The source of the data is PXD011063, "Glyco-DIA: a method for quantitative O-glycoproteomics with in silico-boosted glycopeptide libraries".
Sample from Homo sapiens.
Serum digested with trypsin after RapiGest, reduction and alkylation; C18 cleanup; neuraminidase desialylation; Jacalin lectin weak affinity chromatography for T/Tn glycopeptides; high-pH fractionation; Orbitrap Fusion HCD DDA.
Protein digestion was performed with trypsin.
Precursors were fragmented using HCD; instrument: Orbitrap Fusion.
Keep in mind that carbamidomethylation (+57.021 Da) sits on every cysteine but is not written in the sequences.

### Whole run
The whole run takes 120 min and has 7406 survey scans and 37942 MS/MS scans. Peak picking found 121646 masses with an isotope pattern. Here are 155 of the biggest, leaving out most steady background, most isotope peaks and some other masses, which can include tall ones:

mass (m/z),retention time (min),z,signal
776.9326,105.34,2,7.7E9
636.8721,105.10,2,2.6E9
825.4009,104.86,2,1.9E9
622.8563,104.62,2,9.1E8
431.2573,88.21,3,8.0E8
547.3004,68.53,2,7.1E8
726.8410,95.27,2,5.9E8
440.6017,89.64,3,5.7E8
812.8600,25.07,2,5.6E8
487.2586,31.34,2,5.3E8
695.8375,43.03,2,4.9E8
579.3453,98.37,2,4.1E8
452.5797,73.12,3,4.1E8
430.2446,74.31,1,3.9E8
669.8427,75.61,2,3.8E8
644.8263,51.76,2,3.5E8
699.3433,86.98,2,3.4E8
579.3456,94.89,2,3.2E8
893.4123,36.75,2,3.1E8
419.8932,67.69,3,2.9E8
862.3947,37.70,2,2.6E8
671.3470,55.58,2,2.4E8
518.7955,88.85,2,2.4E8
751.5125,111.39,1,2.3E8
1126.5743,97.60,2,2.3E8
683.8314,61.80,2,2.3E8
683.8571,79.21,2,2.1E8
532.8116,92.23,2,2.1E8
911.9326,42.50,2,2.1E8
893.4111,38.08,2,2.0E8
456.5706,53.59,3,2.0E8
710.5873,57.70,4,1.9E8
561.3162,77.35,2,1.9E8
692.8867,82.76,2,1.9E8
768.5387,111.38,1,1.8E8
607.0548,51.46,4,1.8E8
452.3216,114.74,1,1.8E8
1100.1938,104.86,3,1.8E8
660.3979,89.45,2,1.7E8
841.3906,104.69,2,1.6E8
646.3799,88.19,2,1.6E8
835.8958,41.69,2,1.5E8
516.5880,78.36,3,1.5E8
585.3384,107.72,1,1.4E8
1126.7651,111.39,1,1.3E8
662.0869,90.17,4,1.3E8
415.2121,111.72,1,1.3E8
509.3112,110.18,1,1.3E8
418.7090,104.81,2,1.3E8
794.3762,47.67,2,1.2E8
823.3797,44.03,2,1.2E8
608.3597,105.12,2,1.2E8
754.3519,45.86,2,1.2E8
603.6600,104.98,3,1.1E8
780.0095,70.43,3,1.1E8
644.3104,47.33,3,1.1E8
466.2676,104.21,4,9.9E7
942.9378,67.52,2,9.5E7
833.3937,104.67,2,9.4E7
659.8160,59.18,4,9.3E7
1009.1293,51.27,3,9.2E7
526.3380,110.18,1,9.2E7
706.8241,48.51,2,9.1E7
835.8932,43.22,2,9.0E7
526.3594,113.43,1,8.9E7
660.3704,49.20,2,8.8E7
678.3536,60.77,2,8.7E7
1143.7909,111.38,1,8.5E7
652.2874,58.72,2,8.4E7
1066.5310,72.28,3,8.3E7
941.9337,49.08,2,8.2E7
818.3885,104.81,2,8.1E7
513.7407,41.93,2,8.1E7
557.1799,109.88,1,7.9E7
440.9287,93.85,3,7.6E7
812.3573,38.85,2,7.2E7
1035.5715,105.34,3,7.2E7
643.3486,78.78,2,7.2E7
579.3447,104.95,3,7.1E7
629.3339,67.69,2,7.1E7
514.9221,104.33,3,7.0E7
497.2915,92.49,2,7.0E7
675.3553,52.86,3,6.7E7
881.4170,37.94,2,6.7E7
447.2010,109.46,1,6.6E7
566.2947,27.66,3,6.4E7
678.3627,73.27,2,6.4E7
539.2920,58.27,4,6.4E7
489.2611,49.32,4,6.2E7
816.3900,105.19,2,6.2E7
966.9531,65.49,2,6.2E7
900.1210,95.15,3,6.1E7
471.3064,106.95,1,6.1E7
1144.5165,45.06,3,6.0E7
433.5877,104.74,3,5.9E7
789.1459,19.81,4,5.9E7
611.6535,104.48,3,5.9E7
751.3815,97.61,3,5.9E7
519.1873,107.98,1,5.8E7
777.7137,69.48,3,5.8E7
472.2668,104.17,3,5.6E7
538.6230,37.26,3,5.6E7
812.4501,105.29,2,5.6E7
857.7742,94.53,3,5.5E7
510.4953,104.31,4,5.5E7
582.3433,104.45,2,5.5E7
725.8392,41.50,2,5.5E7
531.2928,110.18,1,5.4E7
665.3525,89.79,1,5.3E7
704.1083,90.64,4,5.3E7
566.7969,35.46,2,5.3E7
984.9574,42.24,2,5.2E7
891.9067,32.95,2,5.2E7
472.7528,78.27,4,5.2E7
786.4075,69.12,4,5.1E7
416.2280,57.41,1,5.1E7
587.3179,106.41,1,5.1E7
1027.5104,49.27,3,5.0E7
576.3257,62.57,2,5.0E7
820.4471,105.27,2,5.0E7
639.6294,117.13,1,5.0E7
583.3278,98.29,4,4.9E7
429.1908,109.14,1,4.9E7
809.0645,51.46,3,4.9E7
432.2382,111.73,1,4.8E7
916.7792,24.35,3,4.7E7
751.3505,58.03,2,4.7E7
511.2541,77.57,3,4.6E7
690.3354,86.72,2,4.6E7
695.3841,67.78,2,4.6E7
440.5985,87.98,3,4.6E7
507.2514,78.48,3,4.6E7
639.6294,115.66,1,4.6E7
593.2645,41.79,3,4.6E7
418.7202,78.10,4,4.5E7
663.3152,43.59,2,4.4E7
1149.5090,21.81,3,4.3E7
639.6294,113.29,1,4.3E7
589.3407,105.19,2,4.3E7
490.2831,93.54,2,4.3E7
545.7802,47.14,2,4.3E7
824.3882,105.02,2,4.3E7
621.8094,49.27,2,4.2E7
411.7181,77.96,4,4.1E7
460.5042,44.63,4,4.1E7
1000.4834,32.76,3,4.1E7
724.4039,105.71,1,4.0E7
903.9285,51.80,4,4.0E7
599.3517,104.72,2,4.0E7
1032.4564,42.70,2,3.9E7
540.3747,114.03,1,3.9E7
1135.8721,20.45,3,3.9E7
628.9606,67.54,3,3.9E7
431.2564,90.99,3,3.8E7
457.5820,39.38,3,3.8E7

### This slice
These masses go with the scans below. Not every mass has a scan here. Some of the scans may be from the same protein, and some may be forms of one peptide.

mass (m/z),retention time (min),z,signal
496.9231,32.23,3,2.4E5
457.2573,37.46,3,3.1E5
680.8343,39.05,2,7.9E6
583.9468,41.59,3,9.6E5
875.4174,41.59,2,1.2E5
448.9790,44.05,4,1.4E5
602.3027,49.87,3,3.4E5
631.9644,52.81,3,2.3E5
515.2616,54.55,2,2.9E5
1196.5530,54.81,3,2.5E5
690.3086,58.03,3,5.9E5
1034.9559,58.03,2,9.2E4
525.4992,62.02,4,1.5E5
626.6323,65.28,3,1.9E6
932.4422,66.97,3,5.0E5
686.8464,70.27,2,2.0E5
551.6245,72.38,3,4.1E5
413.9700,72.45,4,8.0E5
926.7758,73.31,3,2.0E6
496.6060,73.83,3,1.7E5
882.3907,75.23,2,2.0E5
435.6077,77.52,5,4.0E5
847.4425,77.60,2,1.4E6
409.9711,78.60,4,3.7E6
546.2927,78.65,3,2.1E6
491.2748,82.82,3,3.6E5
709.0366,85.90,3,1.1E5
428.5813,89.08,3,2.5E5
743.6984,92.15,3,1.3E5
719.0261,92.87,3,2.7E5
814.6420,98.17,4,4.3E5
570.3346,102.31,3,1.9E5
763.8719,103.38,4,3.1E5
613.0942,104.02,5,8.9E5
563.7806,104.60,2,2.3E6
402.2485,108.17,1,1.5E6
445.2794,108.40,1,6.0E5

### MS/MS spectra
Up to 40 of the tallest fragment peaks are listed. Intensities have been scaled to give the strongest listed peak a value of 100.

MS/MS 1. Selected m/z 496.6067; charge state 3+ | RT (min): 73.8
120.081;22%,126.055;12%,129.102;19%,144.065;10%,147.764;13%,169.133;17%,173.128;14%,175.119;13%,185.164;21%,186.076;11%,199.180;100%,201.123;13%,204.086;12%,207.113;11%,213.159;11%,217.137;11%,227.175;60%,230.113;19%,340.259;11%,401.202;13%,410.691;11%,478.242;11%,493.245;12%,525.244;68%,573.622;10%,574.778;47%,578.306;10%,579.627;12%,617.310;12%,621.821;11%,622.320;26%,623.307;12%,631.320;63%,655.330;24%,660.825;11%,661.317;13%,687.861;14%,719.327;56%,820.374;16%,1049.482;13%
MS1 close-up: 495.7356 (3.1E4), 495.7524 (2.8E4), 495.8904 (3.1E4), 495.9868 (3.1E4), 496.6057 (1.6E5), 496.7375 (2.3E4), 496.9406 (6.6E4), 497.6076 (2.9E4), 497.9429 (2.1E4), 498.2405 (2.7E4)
Suggested sequence: ILIVTQTPHYM(+15.99)R
Confidence in the match: very strong
Other possibilities: none
From: La-related protein 1 (LARP1, Q6PKG0)
Annotated peaks:
199.180	a2
525.244	y8²⁺
631.320	y10²⁺
227.175	b2
719.327	y5
574.778	y9²⁺
622.320	y10-H2O²⁺
655.330	y5-CH4SO
185.164	int. IV-CO
230.113	int. TQ
820.374	y6
173.128	int. VT-CO
687.861	y11²⁺
1049.482	y8
201.123	int. VT
175.119	y1
493.245	y8-CH4SO²⁺
213.159	int. IV
410.691	y6²⁺
340.259	b3

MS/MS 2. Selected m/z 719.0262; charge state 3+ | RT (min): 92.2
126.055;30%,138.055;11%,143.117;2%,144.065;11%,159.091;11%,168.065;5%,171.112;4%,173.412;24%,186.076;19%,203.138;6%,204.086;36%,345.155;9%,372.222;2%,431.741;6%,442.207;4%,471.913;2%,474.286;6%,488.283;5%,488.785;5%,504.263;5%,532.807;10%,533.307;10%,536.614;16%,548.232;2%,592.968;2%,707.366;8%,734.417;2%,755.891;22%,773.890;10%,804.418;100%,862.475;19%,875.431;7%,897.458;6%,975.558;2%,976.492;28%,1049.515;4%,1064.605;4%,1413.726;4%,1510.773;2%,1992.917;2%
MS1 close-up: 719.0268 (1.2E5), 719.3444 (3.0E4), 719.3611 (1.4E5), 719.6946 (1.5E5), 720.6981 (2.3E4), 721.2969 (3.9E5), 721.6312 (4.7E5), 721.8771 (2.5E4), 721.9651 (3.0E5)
Suggested sequence: none found

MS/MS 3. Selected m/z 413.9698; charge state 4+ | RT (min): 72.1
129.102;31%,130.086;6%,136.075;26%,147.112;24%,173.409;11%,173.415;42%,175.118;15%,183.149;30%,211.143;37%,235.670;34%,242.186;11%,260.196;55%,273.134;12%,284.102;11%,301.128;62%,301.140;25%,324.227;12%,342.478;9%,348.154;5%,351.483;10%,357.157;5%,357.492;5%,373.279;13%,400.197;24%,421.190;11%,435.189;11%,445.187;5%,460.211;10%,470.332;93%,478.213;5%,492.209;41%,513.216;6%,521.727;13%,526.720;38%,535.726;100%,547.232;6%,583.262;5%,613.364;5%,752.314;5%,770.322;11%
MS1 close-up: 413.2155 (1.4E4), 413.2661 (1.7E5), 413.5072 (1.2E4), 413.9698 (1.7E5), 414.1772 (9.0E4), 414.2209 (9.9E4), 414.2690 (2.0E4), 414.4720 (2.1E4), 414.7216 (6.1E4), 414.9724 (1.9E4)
Suggested sequence: YHVM(+15.99)ANHNSLPILK
Confidence in the match: very strong
Other possibilities: none
From: Zinc finger protein 512 (ZNF512, Q96ME7)
Annotated peaks:
535.726	b9²⁺
470.332	y4
301.128	b2
260.196	y2
492.209	b8²⁺
526.720	b9-H2O²⁺
211.143	int. LP
235.670	y4²⁺
129.102	y1-H2O
183.149	int. LP-CO
136.075	Imm-Y
400.197	b3
147.112	y1
373.279	y3
273.134	a2
324.227	int. LPI
435.189	b7²⁺
242.186	y2-H2O
130.086	y1-NH3
547.232	b4
583.262	b10-H2O²⁺

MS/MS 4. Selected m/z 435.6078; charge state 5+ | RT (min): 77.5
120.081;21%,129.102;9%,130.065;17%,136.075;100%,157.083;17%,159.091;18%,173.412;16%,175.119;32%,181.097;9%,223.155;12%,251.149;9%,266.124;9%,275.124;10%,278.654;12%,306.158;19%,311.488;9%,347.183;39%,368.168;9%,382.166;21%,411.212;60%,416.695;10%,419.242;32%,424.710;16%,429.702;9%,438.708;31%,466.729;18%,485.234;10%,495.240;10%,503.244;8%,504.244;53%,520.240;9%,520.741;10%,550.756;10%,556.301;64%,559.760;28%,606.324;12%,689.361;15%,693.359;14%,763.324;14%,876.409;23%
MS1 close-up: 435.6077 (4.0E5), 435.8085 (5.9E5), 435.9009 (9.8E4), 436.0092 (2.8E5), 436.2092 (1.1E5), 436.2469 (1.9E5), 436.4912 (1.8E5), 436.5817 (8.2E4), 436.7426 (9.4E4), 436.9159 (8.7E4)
Suggested sequence: NSHHTWLYQGEGAHHIMR
Confidence in the match: very strong
Other possibilities: none
From: Transmembrane prolyl 4-hydroxylase (P4HTM, Q9NXG6)
Annotated peaks:
136.075	Imm-Y
556.301	y4
411.212	y7²⁺
504.244	y9²⁺
347.183	y5²⁺
419.242	y3
175.119	y1
438.708	b7²⁺
559.760	y10-NH3²⁺
876.409	b7
382.166	b6²⁺
306.158	y2
159.091	Imm-W
466.729	y8-H2O²⁺
763.324	b6
693.359	y5
223.155	int. HI-CO
278.654	y4²⁺
520.741	b8²⁺ iso1
275.124	int. HH
495.240	y9-H2O²⁺
520.240	b8²⁺
251.149	int. HI
266.124	int. GAH
429.702	b7-H2O²⁺

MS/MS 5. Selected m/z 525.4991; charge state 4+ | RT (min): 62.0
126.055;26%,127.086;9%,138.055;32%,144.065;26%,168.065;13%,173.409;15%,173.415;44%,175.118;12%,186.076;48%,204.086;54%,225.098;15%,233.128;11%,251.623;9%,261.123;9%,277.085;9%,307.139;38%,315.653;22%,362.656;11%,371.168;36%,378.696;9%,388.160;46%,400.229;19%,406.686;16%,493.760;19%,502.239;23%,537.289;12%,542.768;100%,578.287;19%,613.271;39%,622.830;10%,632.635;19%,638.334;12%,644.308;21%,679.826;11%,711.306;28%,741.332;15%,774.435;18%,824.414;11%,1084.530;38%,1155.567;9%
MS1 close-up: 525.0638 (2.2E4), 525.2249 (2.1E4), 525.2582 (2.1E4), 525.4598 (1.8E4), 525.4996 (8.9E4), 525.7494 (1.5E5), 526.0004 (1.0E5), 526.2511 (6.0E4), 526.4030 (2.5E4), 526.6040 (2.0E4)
Suggested sequence: HSYPQQAPYWTHPQR and O-linked sugar of composition HexNAc1 (+203.079 Da), position not fixed by the fragments
Confidence in the match: strong
Other possibilities: none
From: Fibroblast growth factor receptor 4 (FGFR4, P22455)
Annotated peaks:
542.768	y8²⁺
204.086	ox HexNAc
186.076	ox HexNAc-H2O
388.160	b3
613.271	b5
307.139	b5²⁺
1084.530	y8
371.168	b6²⁺
138.055	ox HexNAc fragment
144.065	ox HexNAc fragment
578.287	y9²⁺
632.635	Y0³⁺
400.229	y3
406.686	b7²⁺
225.098	b2
741.332	b6
168.065	ox HexNAc-2H2O
638.334	y5
537.289	y4
175.118	y1
233.128	int. YP-CO
824.414	y6
362.656	b6-NH3²⁺
261.123	int. YP
1155.567	y9

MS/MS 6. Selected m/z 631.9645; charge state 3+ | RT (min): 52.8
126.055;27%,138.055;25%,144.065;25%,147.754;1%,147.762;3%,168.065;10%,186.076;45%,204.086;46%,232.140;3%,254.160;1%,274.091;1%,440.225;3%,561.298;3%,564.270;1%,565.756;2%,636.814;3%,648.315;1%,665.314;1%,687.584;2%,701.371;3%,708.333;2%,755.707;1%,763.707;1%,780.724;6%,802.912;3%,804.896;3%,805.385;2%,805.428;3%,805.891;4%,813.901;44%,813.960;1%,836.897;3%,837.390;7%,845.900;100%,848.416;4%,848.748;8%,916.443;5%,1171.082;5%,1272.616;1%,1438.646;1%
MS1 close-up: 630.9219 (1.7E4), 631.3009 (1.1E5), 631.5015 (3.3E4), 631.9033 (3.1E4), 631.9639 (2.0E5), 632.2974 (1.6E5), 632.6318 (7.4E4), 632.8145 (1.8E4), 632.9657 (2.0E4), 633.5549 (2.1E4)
Suggested sequence: unidentified

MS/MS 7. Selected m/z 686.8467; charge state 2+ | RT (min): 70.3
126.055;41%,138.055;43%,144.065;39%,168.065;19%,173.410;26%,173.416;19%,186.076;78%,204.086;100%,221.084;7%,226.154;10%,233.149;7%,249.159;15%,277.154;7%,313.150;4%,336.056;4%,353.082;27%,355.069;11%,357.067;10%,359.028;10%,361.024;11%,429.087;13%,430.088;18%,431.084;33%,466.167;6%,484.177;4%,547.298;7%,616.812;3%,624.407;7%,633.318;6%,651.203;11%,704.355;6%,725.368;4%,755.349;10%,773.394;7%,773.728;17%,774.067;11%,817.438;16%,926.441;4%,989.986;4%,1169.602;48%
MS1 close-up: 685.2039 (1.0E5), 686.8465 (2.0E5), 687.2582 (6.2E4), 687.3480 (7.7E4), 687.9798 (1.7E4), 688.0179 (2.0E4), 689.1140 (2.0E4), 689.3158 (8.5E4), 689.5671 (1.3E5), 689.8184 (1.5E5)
Suggested sequence: unidentified

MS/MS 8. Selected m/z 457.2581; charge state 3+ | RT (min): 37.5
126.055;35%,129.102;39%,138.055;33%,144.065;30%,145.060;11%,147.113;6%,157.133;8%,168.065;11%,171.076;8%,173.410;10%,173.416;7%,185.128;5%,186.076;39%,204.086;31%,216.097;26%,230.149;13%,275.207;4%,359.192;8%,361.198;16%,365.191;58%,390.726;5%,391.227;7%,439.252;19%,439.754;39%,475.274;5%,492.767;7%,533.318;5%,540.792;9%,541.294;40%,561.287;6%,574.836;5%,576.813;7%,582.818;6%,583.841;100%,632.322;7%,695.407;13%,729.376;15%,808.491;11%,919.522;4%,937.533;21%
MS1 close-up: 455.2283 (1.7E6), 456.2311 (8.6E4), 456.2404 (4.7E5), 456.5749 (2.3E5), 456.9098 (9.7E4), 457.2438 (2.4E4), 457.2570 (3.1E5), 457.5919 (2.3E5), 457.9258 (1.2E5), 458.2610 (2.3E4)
Suggested sequence: TKELGYTVKK plus O-linked sugar of composition HexNAc1 (+203.079 Da), site not determined
Confidence in the match: strong
Other possibilities: none
From: Alpha-2-macroglobulin receptor-associated protein (LRPAP1, P30533)
Annotated peaks:
583.841	Y0²⁺
129.102	y1-H2O
186.076	ox HexNAc-H2O
138.055	ox HexNAc fragment
204.086	ox HexNAc
144.065	ox HexNAc fragment
937.533	y8
230.149	b2
695.407	y6
808.491	y7
168.065	ox HexNAc-2H2O
359.192	b3
147.113	y1
533.318	y9²⁺
275.207	y2
919.522	y8-H2O

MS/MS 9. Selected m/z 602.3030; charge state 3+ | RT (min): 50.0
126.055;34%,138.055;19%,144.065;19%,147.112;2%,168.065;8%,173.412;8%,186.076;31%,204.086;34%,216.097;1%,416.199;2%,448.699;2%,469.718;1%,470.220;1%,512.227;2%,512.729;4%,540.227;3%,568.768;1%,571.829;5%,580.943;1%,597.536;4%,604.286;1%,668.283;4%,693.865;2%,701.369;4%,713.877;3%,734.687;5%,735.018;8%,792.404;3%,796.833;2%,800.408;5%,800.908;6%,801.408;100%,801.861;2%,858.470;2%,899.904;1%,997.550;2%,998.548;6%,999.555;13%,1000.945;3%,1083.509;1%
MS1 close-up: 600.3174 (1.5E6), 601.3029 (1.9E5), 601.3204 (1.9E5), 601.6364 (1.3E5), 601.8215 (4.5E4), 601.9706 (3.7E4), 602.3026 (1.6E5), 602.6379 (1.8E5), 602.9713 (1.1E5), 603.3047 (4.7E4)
Suggested sequence: not identified

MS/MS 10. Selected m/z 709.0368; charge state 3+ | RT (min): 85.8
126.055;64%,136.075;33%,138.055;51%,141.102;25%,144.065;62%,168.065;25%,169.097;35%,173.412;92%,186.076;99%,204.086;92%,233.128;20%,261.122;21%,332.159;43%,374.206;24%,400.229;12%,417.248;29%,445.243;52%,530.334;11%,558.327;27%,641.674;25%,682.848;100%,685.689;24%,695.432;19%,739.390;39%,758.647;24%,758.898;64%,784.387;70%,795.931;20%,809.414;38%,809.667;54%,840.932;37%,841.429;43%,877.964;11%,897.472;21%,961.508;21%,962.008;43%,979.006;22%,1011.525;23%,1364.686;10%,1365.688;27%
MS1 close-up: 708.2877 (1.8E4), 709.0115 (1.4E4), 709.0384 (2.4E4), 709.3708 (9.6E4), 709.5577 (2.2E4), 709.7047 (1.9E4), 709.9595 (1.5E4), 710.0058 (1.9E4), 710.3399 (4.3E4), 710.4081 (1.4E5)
Suggested sequence: no reliable match

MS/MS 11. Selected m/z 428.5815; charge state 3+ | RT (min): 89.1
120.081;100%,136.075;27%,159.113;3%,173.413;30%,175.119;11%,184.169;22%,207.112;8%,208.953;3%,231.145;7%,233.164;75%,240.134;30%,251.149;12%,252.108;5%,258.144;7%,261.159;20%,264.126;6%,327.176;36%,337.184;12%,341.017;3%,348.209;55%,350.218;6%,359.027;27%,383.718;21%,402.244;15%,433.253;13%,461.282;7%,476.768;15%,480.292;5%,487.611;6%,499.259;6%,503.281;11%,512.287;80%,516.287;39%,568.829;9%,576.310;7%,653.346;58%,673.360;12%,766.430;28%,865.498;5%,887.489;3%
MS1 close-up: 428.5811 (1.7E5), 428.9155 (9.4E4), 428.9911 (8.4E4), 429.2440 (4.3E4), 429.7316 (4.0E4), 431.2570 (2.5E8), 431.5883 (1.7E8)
Suggested sequence: FLASVLHNGLGR
Confidence in the match: strong
Other possibilities: none
From: Large ribosomal subunit protein mL43 (MRPL43, Q8N983)
Annotated peaks:
120.081	Imm-F
512.287	y10²⁺
233.164	a2
653.346	y6
516.287	y5
327.176	y6²⁺
240.134	int. ASV-H2O
766.430	y7
383.718	y7²⁺
261.159	b2
476.768	y9²⁺
402.244	y4
433.253	y8²⁺
251.149	int. LH
175.119	y1
503.281	y10-H2O²⁺
568.829	y11²⁺
258.144	int. ASV
499.259	y5-NH3
350.218	int. VLH
865.498	y8
252.108	int. HN

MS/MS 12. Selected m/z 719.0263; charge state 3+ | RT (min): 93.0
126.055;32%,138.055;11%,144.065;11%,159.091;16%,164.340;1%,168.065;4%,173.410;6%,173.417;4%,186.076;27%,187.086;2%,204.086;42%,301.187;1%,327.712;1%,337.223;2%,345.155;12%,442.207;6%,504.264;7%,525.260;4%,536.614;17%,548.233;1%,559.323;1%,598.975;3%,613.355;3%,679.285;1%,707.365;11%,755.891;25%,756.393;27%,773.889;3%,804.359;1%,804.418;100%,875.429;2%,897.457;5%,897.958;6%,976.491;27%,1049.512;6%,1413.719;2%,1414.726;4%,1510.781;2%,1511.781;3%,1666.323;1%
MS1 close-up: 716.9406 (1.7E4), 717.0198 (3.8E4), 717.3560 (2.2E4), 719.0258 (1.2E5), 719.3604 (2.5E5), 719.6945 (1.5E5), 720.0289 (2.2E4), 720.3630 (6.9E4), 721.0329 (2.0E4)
Suggested sequence: no confident match

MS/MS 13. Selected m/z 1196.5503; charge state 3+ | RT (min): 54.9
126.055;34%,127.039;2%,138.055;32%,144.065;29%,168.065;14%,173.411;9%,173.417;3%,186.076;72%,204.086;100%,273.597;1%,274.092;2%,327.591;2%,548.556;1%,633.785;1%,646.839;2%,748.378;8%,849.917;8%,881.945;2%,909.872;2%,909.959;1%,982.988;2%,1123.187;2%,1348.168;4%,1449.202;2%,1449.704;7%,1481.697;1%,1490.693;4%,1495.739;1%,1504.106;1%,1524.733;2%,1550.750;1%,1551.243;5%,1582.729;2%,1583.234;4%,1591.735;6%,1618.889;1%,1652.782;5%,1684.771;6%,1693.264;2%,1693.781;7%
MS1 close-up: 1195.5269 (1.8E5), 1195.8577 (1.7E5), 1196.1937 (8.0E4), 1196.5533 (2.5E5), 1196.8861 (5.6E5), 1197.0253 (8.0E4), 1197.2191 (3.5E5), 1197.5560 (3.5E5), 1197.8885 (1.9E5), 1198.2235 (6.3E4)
Suggested sequence: not identified

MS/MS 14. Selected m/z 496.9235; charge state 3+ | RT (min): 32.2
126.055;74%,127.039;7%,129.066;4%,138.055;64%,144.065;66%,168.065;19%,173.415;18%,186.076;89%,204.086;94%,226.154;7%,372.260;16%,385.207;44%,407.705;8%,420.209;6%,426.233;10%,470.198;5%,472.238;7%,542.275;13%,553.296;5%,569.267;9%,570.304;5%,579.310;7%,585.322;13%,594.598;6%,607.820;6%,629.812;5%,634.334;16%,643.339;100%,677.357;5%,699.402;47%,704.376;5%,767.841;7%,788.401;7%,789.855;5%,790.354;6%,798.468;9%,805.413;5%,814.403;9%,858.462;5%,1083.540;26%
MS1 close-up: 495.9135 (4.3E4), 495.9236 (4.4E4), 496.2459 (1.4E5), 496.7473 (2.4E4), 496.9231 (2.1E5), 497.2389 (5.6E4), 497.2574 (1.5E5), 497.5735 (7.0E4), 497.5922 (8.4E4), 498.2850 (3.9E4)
Suggested sequence: AGSGSQVPTEPKK with O-linked sugar of composition HexNAc1 (+203.079 Da); the site is not settled
Confidence in the match: strong
Other possibilities: none
From: Syndecan-4 (SDC4, P31431)
Annotated peaks:
643.339	Y0²⁺
204.086	ox HexNAc
186.076	ox HexNAc-H2O
144.065	ox HexNAc fragment
138.055	ox HexNAc fragment
699.402	y6
168.065	ox HexNAc-2H2O
372.260	y3
585.322	y5-NH3
426.233	int. QVPT
798.468	y7
569.267	b7-H2O
579.310	y11²⁺
226.154	int. PK
607.820	y12²⁺
470.198	b6-H2O
553.296	int. PTEPK
570.304	y11-H2O²⁺
129.066	b2

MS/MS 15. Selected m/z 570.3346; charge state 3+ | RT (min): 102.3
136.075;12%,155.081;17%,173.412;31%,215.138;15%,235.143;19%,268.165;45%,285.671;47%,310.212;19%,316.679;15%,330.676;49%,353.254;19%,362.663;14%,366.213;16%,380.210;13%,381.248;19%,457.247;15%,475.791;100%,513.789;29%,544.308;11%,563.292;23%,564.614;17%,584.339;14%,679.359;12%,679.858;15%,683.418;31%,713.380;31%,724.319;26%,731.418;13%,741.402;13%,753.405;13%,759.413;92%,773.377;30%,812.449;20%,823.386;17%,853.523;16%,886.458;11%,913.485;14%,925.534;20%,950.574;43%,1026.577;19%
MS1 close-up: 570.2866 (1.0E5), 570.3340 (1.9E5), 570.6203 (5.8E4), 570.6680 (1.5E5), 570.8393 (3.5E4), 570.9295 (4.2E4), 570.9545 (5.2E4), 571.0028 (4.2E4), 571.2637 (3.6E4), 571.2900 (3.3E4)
Suggested sequence: TGHGPLPVPGLLPAVQR
Confidence in the match: strong
Other possibilities: none
From: Zinc finger CCCH domain-containing protein 6 (ZC3H6, P61129)
Annotated peaks:
475.791	y9²⁺
759.413	b8
330.676	b7²⁺
285.671	y5²⁺
268.165	int. GPL
950.574	y9
683.418	y6
513.789	b11²⁺
563.292	b6
1026.577	b11
310.212	int. LPV
381.248	int. PGLL
155.081	int. GP
853.523	y8
457.247	b10²⁺
913.485	b10
380.210	b8²⁺
741.402	b8-H2O
731.418	a8

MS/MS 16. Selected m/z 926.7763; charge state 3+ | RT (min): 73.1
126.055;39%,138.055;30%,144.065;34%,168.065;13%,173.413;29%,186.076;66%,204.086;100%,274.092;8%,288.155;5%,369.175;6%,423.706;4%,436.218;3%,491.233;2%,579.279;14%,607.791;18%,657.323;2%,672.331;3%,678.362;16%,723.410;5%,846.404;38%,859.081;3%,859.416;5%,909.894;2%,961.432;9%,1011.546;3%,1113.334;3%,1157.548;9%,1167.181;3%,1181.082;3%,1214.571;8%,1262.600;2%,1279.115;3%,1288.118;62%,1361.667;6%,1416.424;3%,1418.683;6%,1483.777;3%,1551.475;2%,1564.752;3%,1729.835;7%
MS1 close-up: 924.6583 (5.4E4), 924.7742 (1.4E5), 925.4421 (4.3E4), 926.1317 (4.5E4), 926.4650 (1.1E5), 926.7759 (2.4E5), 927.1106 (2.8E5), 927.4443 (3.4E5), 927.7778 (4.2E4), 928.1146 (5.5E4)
Suggested sequence: unassigned

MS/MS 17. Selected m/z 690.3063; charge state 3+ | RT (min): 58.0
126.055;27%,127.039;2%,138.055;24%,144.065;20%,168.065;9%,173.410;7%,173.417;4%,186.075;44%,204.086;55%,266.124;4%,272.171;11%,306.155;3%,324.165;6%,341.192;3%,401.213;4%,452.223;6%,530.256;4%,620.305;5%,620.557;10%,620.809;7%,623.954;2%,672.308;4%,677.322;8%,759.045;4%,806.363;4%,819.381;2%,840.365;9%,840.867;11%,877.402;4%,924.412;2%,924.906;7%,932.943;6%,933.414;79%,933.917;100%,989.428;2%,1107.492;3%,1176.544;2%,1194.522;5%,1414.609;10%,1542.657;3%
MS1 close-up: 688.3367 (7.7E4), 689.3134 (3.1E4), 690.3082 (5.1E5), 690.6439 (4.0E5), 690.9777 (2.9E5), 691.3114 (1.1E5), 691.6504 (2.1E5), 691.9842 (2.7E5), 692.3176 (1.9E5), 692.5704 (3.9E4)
Suggested sequence: VSHQGYSTEAEFEEPR plus O-linked sugar of composition HexNAc1 (+203.079 Da), site not determined
Confidence in the match: strong
Other possibilities: none
From: Alpha-2-macroglobulin receptor-associated protein (LRPAP1, P30533)
Annotated peaks:
933.917	Y0²⁺ iso1
933.414	Y0²⁺
204.086	ox HexNAc
186.075	ox HexNAc-H2O
138.055	ox HexNAc fragment
144.065	ox HexNAc fragment
840.867	y14²⁺ iso1
272.171	y2
1414.609	y12
840.365	y14²⁺
168.065	ox HexNAc-2H2O
677.322	y5
452.223	b4
324.165	b3
1194.522	y10
806.363	y6
266.124	int. HQ
877.402	y7
530.256	y4
672.308	b6
401.213	y3
1107.492	y9
306.155	b3-H2O
1542.657	y13
989.428	b9

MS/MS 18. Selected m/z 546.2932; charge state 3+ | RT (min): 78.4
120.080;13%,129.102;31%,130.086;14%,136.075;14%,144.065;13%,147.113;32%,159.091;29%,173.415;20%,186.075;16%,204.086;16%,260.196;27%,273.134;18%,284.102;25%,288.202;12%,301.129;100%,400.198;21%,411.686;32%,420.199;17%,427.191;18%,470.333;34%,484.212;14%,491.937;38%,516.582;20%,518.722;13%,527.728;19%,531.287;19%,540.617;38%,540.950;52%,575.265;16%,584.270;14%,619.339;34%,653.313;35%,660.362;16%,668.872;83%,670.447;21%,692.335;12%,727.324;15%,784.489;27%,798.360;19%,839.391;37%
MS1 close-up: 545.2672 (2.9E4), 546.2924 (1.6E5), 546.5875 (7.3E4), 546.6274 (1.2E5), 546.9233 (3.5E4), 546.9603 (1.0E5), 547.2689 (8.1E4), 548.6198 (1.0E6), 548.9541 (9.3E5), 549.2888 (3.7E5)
Compared with scan 3, this peptide measures about 15.99 Da lighter. Shared peaks include that scan's b2, b3, y1, y2 and y4. Shifted by that mass, divided by the ion's charge: scan 3's b7²⁺ to 427.191, b8²⁺ to 484.212, b9²⁺ to 527.728.
Suggested sequence: YHVMANHNSLPILK
Confidence in the match: very strong
Other possibilities: none
From: Zinc finger protein 512 (ZNF512, Q96ME7)
Annotated peaks:
301.129	b2
668.872	y12²⁺
540.950	precursor-NH3³⁺ iso1
540.617	precursor-NH3³⁺
491.937	y13³⁺
619.339	y11²⁺
470.333	y4
147.113	y1
129.102	y1-H2O
784.489	y7
260.196	y2
670.447	y6
400.198	b3
527.728	b9²⁺
427.191	b7²⁺
273.134	a2
660.362	y12-NH3²⁺
575.265	b10-H2O²⁺
136.075	Imm-Y
130.086	y1-NH3
584.270	b10²⁺
484.212	b8²⁺
518.722	b9-H2O²⁺

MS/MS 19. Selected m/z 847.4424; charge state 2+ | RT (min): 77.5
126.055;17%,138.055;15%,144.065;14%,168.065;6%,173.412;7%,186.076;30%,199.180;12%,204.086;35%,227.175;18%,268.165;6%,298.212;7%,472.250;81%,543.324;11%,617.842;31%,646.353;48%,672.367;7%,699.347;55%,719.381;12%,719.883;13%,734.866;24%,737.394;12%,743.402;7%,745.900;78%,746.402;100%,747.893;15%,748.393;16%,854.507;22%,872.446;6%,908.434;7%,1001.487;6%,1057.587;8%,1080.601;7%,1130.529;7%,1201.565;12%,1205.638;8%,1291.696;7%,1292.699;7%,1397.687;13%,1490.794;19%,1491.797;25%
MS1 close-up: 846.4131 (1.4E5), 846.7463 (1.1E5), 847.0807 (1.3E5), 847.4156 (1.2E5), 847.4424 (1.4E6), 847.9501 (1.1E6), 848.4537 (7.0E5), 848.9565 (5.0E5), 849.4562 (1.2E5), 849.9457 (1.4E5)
Suggested sequence: not identified

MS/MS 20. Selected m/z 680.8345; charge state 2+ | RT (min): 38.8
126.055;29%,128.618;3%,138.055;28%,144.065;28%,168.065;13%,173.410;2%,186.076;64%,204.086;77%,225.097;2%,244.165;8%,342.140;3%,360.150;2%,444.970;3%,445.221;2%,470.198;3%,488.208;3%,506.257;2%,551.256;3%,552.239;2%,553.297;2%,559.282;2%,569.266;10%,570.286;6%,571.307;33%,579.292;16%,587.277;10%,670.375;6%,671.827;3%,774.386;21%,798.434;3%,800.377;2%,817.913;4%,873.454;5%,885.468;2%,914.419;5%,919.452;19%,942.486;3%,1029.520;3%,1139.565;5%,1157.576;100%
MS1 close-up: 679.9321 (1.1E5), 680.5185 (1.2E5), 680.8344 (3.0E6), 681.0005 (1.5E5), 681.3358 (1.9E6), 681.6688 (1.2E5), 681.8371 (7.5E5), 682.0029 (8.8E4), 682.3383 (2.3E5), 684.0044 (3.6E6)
Suggested sequence: AGSGSQVPTEPK plus O-linked sugar of composition HexNAc1 (+203.079 Da), site not determined
Confidence in the match: strong
Other possibilities: none
From: Syndecan-4 (SDC4, P31431)
Annotated peaks:
1157.576	Y0
204.086	ox HexNAc
186.076	ox HexNAc-H2O
571.307	y5
144.065	ox HexNAc fragment
138.055	ox HexNAc fragment
579.292	Y0²⁺
168.065	ox HexNAc-2H2O
587.277	b7
569.266	b7-H2O
244.165	y2
670.375	y6
914.419	b10
342.140	b5-H2O
470.198	b6-H2O
942.486	y9
798.434	y7
488.208	b6
1029.520	y10
553.297	y5-H2O
885.468	y8
559.282	a7
506.257	y10-H2O²⁺
360.150	b5

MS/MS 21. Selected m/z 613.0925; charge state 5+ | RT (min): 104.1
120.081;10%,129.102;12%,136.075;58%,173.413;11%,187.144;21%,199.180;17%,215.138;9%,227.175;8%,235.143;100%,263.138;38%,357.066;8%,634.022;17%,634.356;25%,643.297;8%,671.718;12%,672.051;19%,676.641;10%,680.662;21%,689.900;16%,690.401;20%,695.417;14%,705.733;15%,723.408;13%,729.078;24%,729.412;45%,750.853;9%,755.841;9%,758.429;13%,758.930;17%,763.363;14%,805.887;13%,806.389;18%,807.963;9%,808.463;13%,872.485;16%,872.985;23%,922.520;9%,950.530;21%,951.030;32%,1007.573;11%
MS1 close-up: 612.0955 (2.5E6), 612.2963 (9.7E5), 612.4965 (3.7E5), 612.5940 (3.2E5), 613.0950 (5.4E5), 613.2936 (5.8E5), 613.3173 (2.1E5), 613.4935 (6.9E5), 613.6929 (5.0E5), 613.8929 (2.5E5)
Suggested sequence: YVTLCDNGVLTYHPSLHDYMQNVHGK
Confidence in the match: weak
Other possibilities: none
From: Arf-GAP with GTPase, ANK repeat and PH domain-containing protein 1 (AGAP1, Q9UPQ3), if the peptide is right
Annotated peaks:
235.143	a2
136.075	Imm-Y
263.138	b2
680.662	y17³⁺
763.363	y13²⁺
129.102	y1-H2O

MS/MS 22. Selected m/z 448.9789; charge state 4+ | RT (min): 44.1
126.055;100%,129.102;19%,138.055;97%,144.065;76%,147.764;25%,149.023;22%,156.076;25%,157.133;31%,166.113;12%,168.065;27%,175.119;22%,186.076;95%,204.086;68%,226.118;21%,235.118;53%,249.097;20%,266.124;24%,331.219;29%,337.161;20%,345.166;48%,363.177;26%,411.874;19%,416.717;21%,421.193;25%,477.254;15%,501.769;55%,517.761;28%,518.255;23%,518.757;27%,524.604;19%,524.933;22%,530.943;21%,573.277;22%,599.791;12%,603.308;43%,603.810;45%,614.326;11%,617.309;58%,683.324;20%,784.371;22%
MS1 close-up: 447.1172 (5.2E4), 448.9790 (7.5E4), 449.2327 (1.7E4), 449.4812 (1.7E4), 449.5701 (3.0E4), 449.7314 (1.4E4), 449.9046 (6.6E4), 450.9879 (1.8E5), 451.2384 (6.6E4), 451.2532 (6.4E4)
Suggested sequence: no reliable match

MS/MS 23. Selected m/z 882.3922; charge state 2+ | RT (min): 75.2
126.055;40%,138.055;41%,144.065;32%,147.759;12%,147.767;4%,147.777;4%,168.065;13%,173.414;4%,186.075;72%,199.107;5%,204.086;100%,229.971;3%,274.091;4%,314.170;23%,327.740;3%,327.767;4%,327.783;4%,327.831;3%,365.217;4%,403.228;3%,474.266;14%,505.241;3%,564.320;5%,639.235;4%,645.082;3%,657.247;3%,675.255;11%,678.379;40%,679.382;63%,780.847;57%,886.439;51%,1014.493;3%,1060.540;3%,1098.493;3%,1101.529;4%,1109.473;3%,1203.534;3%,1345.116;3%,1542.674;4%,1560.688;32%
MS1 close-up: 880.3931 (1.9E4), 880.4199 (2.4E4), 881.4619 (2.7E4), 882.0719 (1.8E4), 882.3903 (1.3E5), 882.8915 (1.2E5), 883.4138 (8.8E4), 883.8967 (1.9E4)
Suggested sequence: no confident match

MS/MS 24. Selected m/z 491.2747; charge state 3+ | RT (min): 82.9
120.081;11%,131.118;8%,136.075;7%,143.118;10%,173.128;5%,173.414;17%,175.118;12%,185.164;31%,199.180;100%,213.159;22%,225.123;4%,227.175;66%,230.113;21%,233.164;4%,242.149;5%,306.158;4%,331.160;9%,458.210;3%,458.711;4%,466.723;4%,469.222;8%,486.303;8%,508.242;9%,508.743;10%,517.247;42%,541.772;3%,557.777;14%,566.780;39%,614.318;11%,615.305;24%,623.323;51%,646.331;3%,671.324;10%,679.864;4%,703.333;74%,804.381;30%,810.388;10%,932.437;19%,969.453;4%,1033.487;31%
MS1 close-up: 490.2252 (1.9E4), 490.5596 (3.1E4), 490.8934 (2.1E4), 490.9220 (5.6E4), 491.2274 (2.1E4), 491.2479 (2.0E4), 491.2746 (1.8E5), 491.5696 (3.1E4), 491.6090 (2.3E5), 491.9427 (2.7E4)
Against scan 1, the neutral mass is about 16.00 Da lighter. Shared peaks include scan 1's b2 and y1. Shifted by that mass, divided by the ion's charge: that scan's y5 to 703.333, y6 to 804.381, y8 to 1033.487, y8²⁺ to 517.247, y9²⁺ to 566.780.
Suggested sequence: ILIVTQTPHYMR
Confidence in the match: very strong
Other possibilities: none
From: La-related protein 1 (LARP1, Q6PKG0)
Annotated peaks:
199.180	a2
703.333	y5
227.175	b2
623.323	y10²⁺
517.247	y8²⁺
566.780	y9²⁺
1033.487	y8
185.164	int. IV-CO
804.381	y6
213.159	int. IV
230.113	int. TQ
932.437	y7
557.777	y9-H2O²⁺
175.118	y1
614.318	y10-H2O²⁺
508.743	y8-H2O²⁺ iso1
508.242	y8-H2O²⁺
331.160	int. TQT
469.222	y3
136.075	Imm-Y
306.158	y2
466.723	y7²⁺
679.864	y11²⁺
458.711	y7-NH3²⁺ iso1
458.210	y7-NH3²⁺

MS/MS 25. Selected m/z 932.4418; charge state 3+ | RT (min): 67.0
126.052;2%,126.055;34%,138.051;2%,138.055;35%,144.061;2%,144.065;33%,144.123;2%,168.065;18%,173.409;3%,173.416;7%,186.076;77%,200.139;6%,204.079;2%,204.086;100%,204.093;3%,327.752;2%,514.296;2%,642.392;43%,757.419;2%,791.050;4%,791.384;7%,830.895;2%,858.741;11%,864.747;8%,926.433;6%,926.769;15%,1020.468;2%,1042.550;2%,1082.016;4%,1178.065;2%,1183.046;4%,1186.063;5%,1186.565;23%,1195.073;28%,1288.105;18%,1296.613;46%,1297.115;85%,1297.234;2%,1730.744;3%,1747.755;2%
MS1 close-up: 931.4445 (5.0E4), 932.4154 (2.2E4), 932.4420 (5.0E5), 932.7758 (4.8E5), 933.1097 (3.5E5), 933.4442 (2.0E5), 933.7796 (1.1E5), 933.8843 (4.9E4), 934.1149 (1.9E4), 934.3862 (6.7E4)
Suggested sequence: no reliable match

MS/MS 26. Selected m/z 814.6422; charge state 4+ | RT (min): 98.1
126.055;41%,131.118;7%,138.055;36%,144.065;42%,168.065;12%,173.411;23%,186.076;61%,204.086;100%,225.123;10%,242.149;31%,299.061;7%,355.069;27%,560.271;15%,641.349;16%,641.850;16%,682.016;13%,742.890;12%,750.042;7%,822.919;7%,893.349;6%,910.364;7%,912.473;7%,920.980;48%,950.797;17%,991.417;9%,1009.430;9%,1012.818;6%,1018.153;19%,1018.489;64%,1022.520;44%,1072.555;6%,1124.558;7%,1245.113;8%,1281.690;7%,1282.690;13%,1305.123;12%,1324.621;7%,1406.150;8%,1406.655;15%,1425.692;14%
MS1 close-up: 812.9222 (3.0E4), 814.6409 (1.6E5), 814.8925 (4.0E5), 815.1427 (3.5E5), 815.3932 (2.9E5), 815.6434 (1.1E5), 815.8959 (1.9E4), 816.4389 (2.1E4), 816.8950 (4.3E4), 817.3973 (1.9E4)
Suggested sequence: none found

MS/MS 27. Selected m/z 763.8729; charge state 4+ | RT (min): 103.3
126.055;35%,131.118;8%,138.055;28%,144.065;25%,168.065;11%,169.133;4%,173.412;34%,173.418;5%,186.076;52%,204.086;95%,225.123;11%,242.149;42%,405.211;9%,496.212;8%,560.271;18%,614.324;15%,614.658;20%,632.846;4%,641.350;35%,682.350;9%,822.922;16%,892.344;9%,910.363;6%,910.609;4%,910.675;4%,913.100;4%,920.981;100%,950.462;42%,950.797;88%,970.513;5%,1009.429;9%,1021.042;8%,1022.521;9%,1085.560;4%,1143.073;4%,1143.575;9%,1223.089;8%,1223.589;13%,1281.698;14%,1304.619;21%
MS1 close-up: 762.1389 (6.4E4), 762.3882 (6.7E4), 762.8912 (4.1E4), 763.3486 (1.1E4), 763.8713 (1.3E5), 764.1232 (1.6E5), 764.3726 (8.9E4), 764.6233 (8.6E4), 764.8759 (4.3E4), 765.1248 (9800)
Suggested sequence: not identified

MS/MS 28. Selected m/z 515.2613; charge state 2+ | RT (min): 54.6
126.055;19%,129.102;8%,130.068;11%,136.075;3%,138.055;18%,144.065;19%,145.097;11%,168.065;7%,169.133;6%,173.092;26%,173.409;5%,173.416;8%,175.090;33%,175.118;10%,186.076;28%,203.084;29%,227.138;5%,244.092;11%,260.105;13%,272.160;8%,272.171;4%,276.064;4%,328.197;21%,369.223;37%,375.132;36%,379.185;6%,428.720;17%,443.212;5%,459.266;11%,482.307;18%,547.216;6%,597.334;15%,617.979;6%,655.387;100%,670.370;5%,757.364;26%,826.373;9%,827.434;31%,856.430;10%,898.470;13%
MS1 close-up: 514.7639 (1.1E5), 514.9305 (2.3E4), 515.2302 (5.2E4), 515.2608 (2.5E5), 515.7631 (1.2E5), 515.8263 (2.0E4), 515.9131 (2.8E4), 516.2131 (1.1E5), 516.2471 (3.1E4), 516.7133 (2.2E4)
Suggested sequence: MAGDPVANVR
Confidence in the match: very strong
Other possibilities: none
From: Serine/threonine-protein phosphatase 2A 65 kDa regulatory subunit A alpha isoform (PPP2R1A, P30153)
Annotated peaks:
655.387	y6
375.132	b4
175.090	a2
827.434	y8
203.084	b2
328.197	y6²⁺
898.470	y9
260.105	b3
244.092	int. AGD
459.266	y4
175.118	y1

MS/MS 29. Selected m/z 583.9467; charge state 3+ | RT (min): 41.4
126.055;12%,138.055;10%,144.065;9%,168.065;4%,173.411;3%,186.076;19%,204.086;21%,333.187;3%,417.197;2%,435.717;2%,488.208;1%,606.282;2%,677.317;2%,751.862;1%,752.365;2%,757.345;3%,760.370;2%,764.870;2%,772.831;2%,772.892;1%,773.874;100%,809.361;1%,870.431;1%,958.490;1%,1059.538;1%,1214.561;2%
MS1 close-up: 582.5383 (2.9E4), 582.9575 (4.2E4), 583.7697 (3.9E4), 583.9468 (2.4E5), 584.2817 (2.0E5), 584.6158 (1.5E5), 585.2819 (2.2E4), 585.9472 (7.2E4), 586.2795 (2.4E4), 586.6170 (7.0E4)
Suggested sequence: SRDETPALAGTDASR and O-linked sugar of composition HexNAc1 (+203.079 Da), position not fixed by the fragments
Confidence in the match: strong
Other possibilities: none
From: Thrombospondin type-1 domain-containing protein 4 (THSD4, Q6ZMP0)
Annotated peaks:
773.874	Y0²⁺
204.086	ox HexNAc
186.076	ox HexNAc-H2O
138.055	ox HexNAc fragment
144.065	ox HexNAc fragment
168.065	ox HexNAc-2H2O
333.187	y3
757.345	b7
606.282	y6
1214.561	b12
677.317	y7
435.717	b8²⁺
870.431	b8
958.490	y10
1059.538	y11
488.208	b4

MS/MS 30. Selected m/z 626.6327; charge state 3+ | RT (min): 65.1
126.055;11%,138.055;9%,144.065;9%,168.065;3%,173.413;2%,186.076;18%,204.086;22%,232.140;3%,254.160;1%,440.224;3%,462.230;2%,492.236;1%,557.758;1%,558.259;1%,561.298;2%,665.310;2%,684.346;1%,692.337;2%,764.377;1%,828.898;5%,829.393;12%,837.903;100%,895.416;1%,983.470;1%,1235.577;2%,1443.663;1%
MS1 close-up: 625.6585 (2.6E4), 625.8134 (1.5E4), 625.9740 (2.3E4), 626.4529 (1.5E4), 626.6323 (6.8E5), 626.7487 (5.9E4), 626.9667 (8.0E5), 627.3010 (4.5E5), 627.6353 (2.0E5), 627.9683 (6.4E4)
Suggested sequence: RPGEPFNGQMVT(+203.08)EGR
Confidence in the match: strong
Other possibilities: none
From: Thrombospondin type-1 domain-containing protein 4 (THSD4, Q6ZMP0)
Annotated peaks:
837.903	Y0²⁺
204.086	ox HexNAc
186.076	ox HexNAc-H2O
138.055	ox HexNAc fragment
144.065	ox HexNAc fragment
168.065	ox HexNAc-2H2O
440.224	b4
232.140	y2
561.298	y5
462.230	y4
692.337	y6
1235.577	y11
558.259	b10²⁺ iso1
557.758	b10²⁺
492.236	b9²⁺
983.470	b9
684.346	b6
1443.663	b13
254.160	b2

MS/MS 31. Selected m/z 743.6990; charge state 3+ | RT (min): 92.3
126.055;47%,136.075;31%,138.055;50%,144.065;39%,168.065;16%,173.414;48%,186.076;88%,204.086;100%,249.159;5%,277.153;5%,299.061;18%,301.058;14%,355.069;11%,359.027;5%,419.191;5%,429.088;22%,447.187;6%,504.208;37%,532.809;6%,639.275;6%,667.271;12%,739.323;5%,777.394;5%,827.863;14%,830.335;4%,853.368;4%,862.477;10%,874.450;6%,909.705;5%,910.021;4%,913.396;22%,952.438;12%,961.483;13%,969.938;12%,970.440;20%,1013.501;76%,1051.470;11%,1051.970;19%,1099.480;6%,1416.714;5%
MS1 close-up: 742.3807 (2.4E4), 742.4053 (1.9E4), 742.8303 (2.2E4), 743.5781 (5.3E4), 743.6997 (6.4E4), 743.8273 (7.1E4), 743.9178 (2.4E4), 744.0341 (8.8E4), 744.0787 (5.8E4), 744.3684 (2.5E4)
Suggested sequence: TEEIHENVISPSDLSDIK + O-linked sugar of composition HexNAc1 (+203.079 Da) (site open)
Confidence in the match: strong
Other possibilities: none
From: Alpha-2-macroglobulin receptor-associated protein (LRPAP1, P30533)
Annotated peaks:
204.086	ox HexNAc
186.076	ox HexNAc-H2O
1013.501	Y0²⁺
138.055	ox HexNAc fragment
144.065	ox HexNAc fragment
168.065	ox HexNAc-2H2O
961.483	y9
952.438	b8
874.450	y8
739.323	b6
777.394	y7
1416.714	y13
853.368	b7

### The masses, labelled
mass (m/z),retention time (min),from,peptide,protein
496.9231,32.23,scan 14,"AGSGSQVPTEPKK, carrying O-linked sugar of composition HexNAc1 (+203.079 Da) at an undetermined site",SDC4
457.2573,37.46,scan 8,"TKELGYTVKK and O-linked sugar of composition HexNAc1 (+203.079 Da), position not fixed by the fragments",LRPAP1
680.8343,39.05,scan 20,"AGSGSQVPTEPK plus O-linked sugar of composition HexNAc1 (+203.079 Da), site not determined",SDC4
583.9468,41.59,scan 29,"SRDETPALAGTDASR, carrying O-linked sugar of composition HexNAc1 (+203.079 Da) at an undetermined site",THSD4
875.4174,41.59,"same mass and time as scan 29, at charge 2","SRDETPALAGTDASR, carrying O-linked sugar of composition HexNAc1 (+203.079 Da) at an undetermined site",THSD4
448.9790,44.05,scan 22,not assigned,-
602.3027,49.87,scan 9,not assigned,-
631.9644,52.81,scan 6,not assigned,-
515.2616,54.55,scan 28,MAGDPVANVR,PPP2R1A
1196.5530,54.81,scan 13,not assigned,-
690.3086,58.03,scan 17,"VSHQGYSTEAEFEEPR and O-linked sugar of composition HexNAc1 (+203.079 Da), position not fixed by the fragments",LRPAP1
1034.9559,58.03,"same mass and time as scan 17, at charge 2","VSHQGYSTEAEFEEPR plus O-linked sugar of composition HexNAc1 (+203.079 Da), site not determined",LRPAP1
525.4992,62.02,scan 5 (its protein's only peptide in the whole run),"HSYPQQAPYWTHPQR plus O-linked sugar of composition HexNAc1 (+203.079 Da), site not determined",FGFR4 (rests on one peptide)
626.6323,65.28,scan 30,RPGEPFNGQMVT(+203.08)EGR,THSD4
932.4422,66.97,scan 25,not assigned,-
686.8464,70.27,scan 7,not assigned,-
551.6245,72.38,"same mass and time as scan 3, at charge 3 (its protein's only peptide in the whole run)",YHVM(+15.99)ANHNSLPILK,ZNF512 (rests on one peptide)
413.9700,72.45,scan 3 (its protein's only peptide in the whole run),YHVM(+15.99)ANHNSLPILK,ZNF512 (rests on one peptide)
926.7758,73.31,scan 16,not assigned,-
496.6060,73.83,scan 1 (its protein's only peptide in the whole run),ILIVTQTPHYM(+15.99)R,LARP1 (rests on one peptide)
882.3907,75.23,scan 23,not assigned,-
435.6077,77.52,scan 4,NSHHTWLYQGEGAHHIMR,P4HTM
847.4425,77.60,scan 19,not assigned,-
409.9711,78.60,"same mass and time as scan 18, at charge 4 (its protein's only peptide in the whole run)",YHVMANHNSLPILK,ZNF512 (rests on one peptide)
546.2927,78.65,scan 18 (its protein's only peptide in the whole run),YHVMANHNSLPILK,ZNF512 (rests on one peptide)
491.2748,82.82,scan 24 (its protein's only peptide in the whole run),ILIVTQTPHYMR,LARP1 (rests on one peptide)
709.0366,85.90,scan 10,not assigned,-
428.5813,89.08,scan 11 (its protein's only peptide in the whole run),FLASVLHNGLGR,MRPL43 (rests on one peptide)
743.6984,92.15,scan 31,"TEEIHENVISPSDLSDIK and O-linked sugar of composition HexNAc1 (+203.079 Da), position not fixed by the fragments",LRPAP1
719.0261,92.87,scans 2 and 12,not assigned,-
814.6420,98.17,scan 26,not assigned,-
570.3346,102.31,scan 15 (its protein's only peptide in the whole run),TGHGPLPVPGLLPAVQR,ZC3H6 (rests on one peptide)
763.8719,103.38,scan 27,not assigned,-
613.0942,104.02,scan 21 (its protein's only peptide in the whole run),YVTLCDNGVLTYHPSLHDYMQNVHGK (uncertain),"AGAP1, if the peptide is right (rests on one peptide)"
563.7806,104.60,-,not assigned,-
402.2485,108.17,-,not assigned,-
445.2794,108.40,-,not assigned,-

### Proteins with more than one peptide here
- Scans 8, 17 and 31: 3 peptides of Alpha-2-macroglobulin receptor-associated protein (LRPAP1, P30533). These scans cover residues 196-213, 241-256 and 331-340 of its 357 residues.
- Scans 14 and 20: 2 peptides of Syndecan-4 (SDC4, P31431). These scans cover residues 93-105 of its 198 residues.
- Scans 29 and 30: 2 peptides of Thrombospondin type-1 domain-containing protein 4 (THSD4, Q6ZMP0). These scans cover residues 117-131 and 542-556 of its 1018 residues.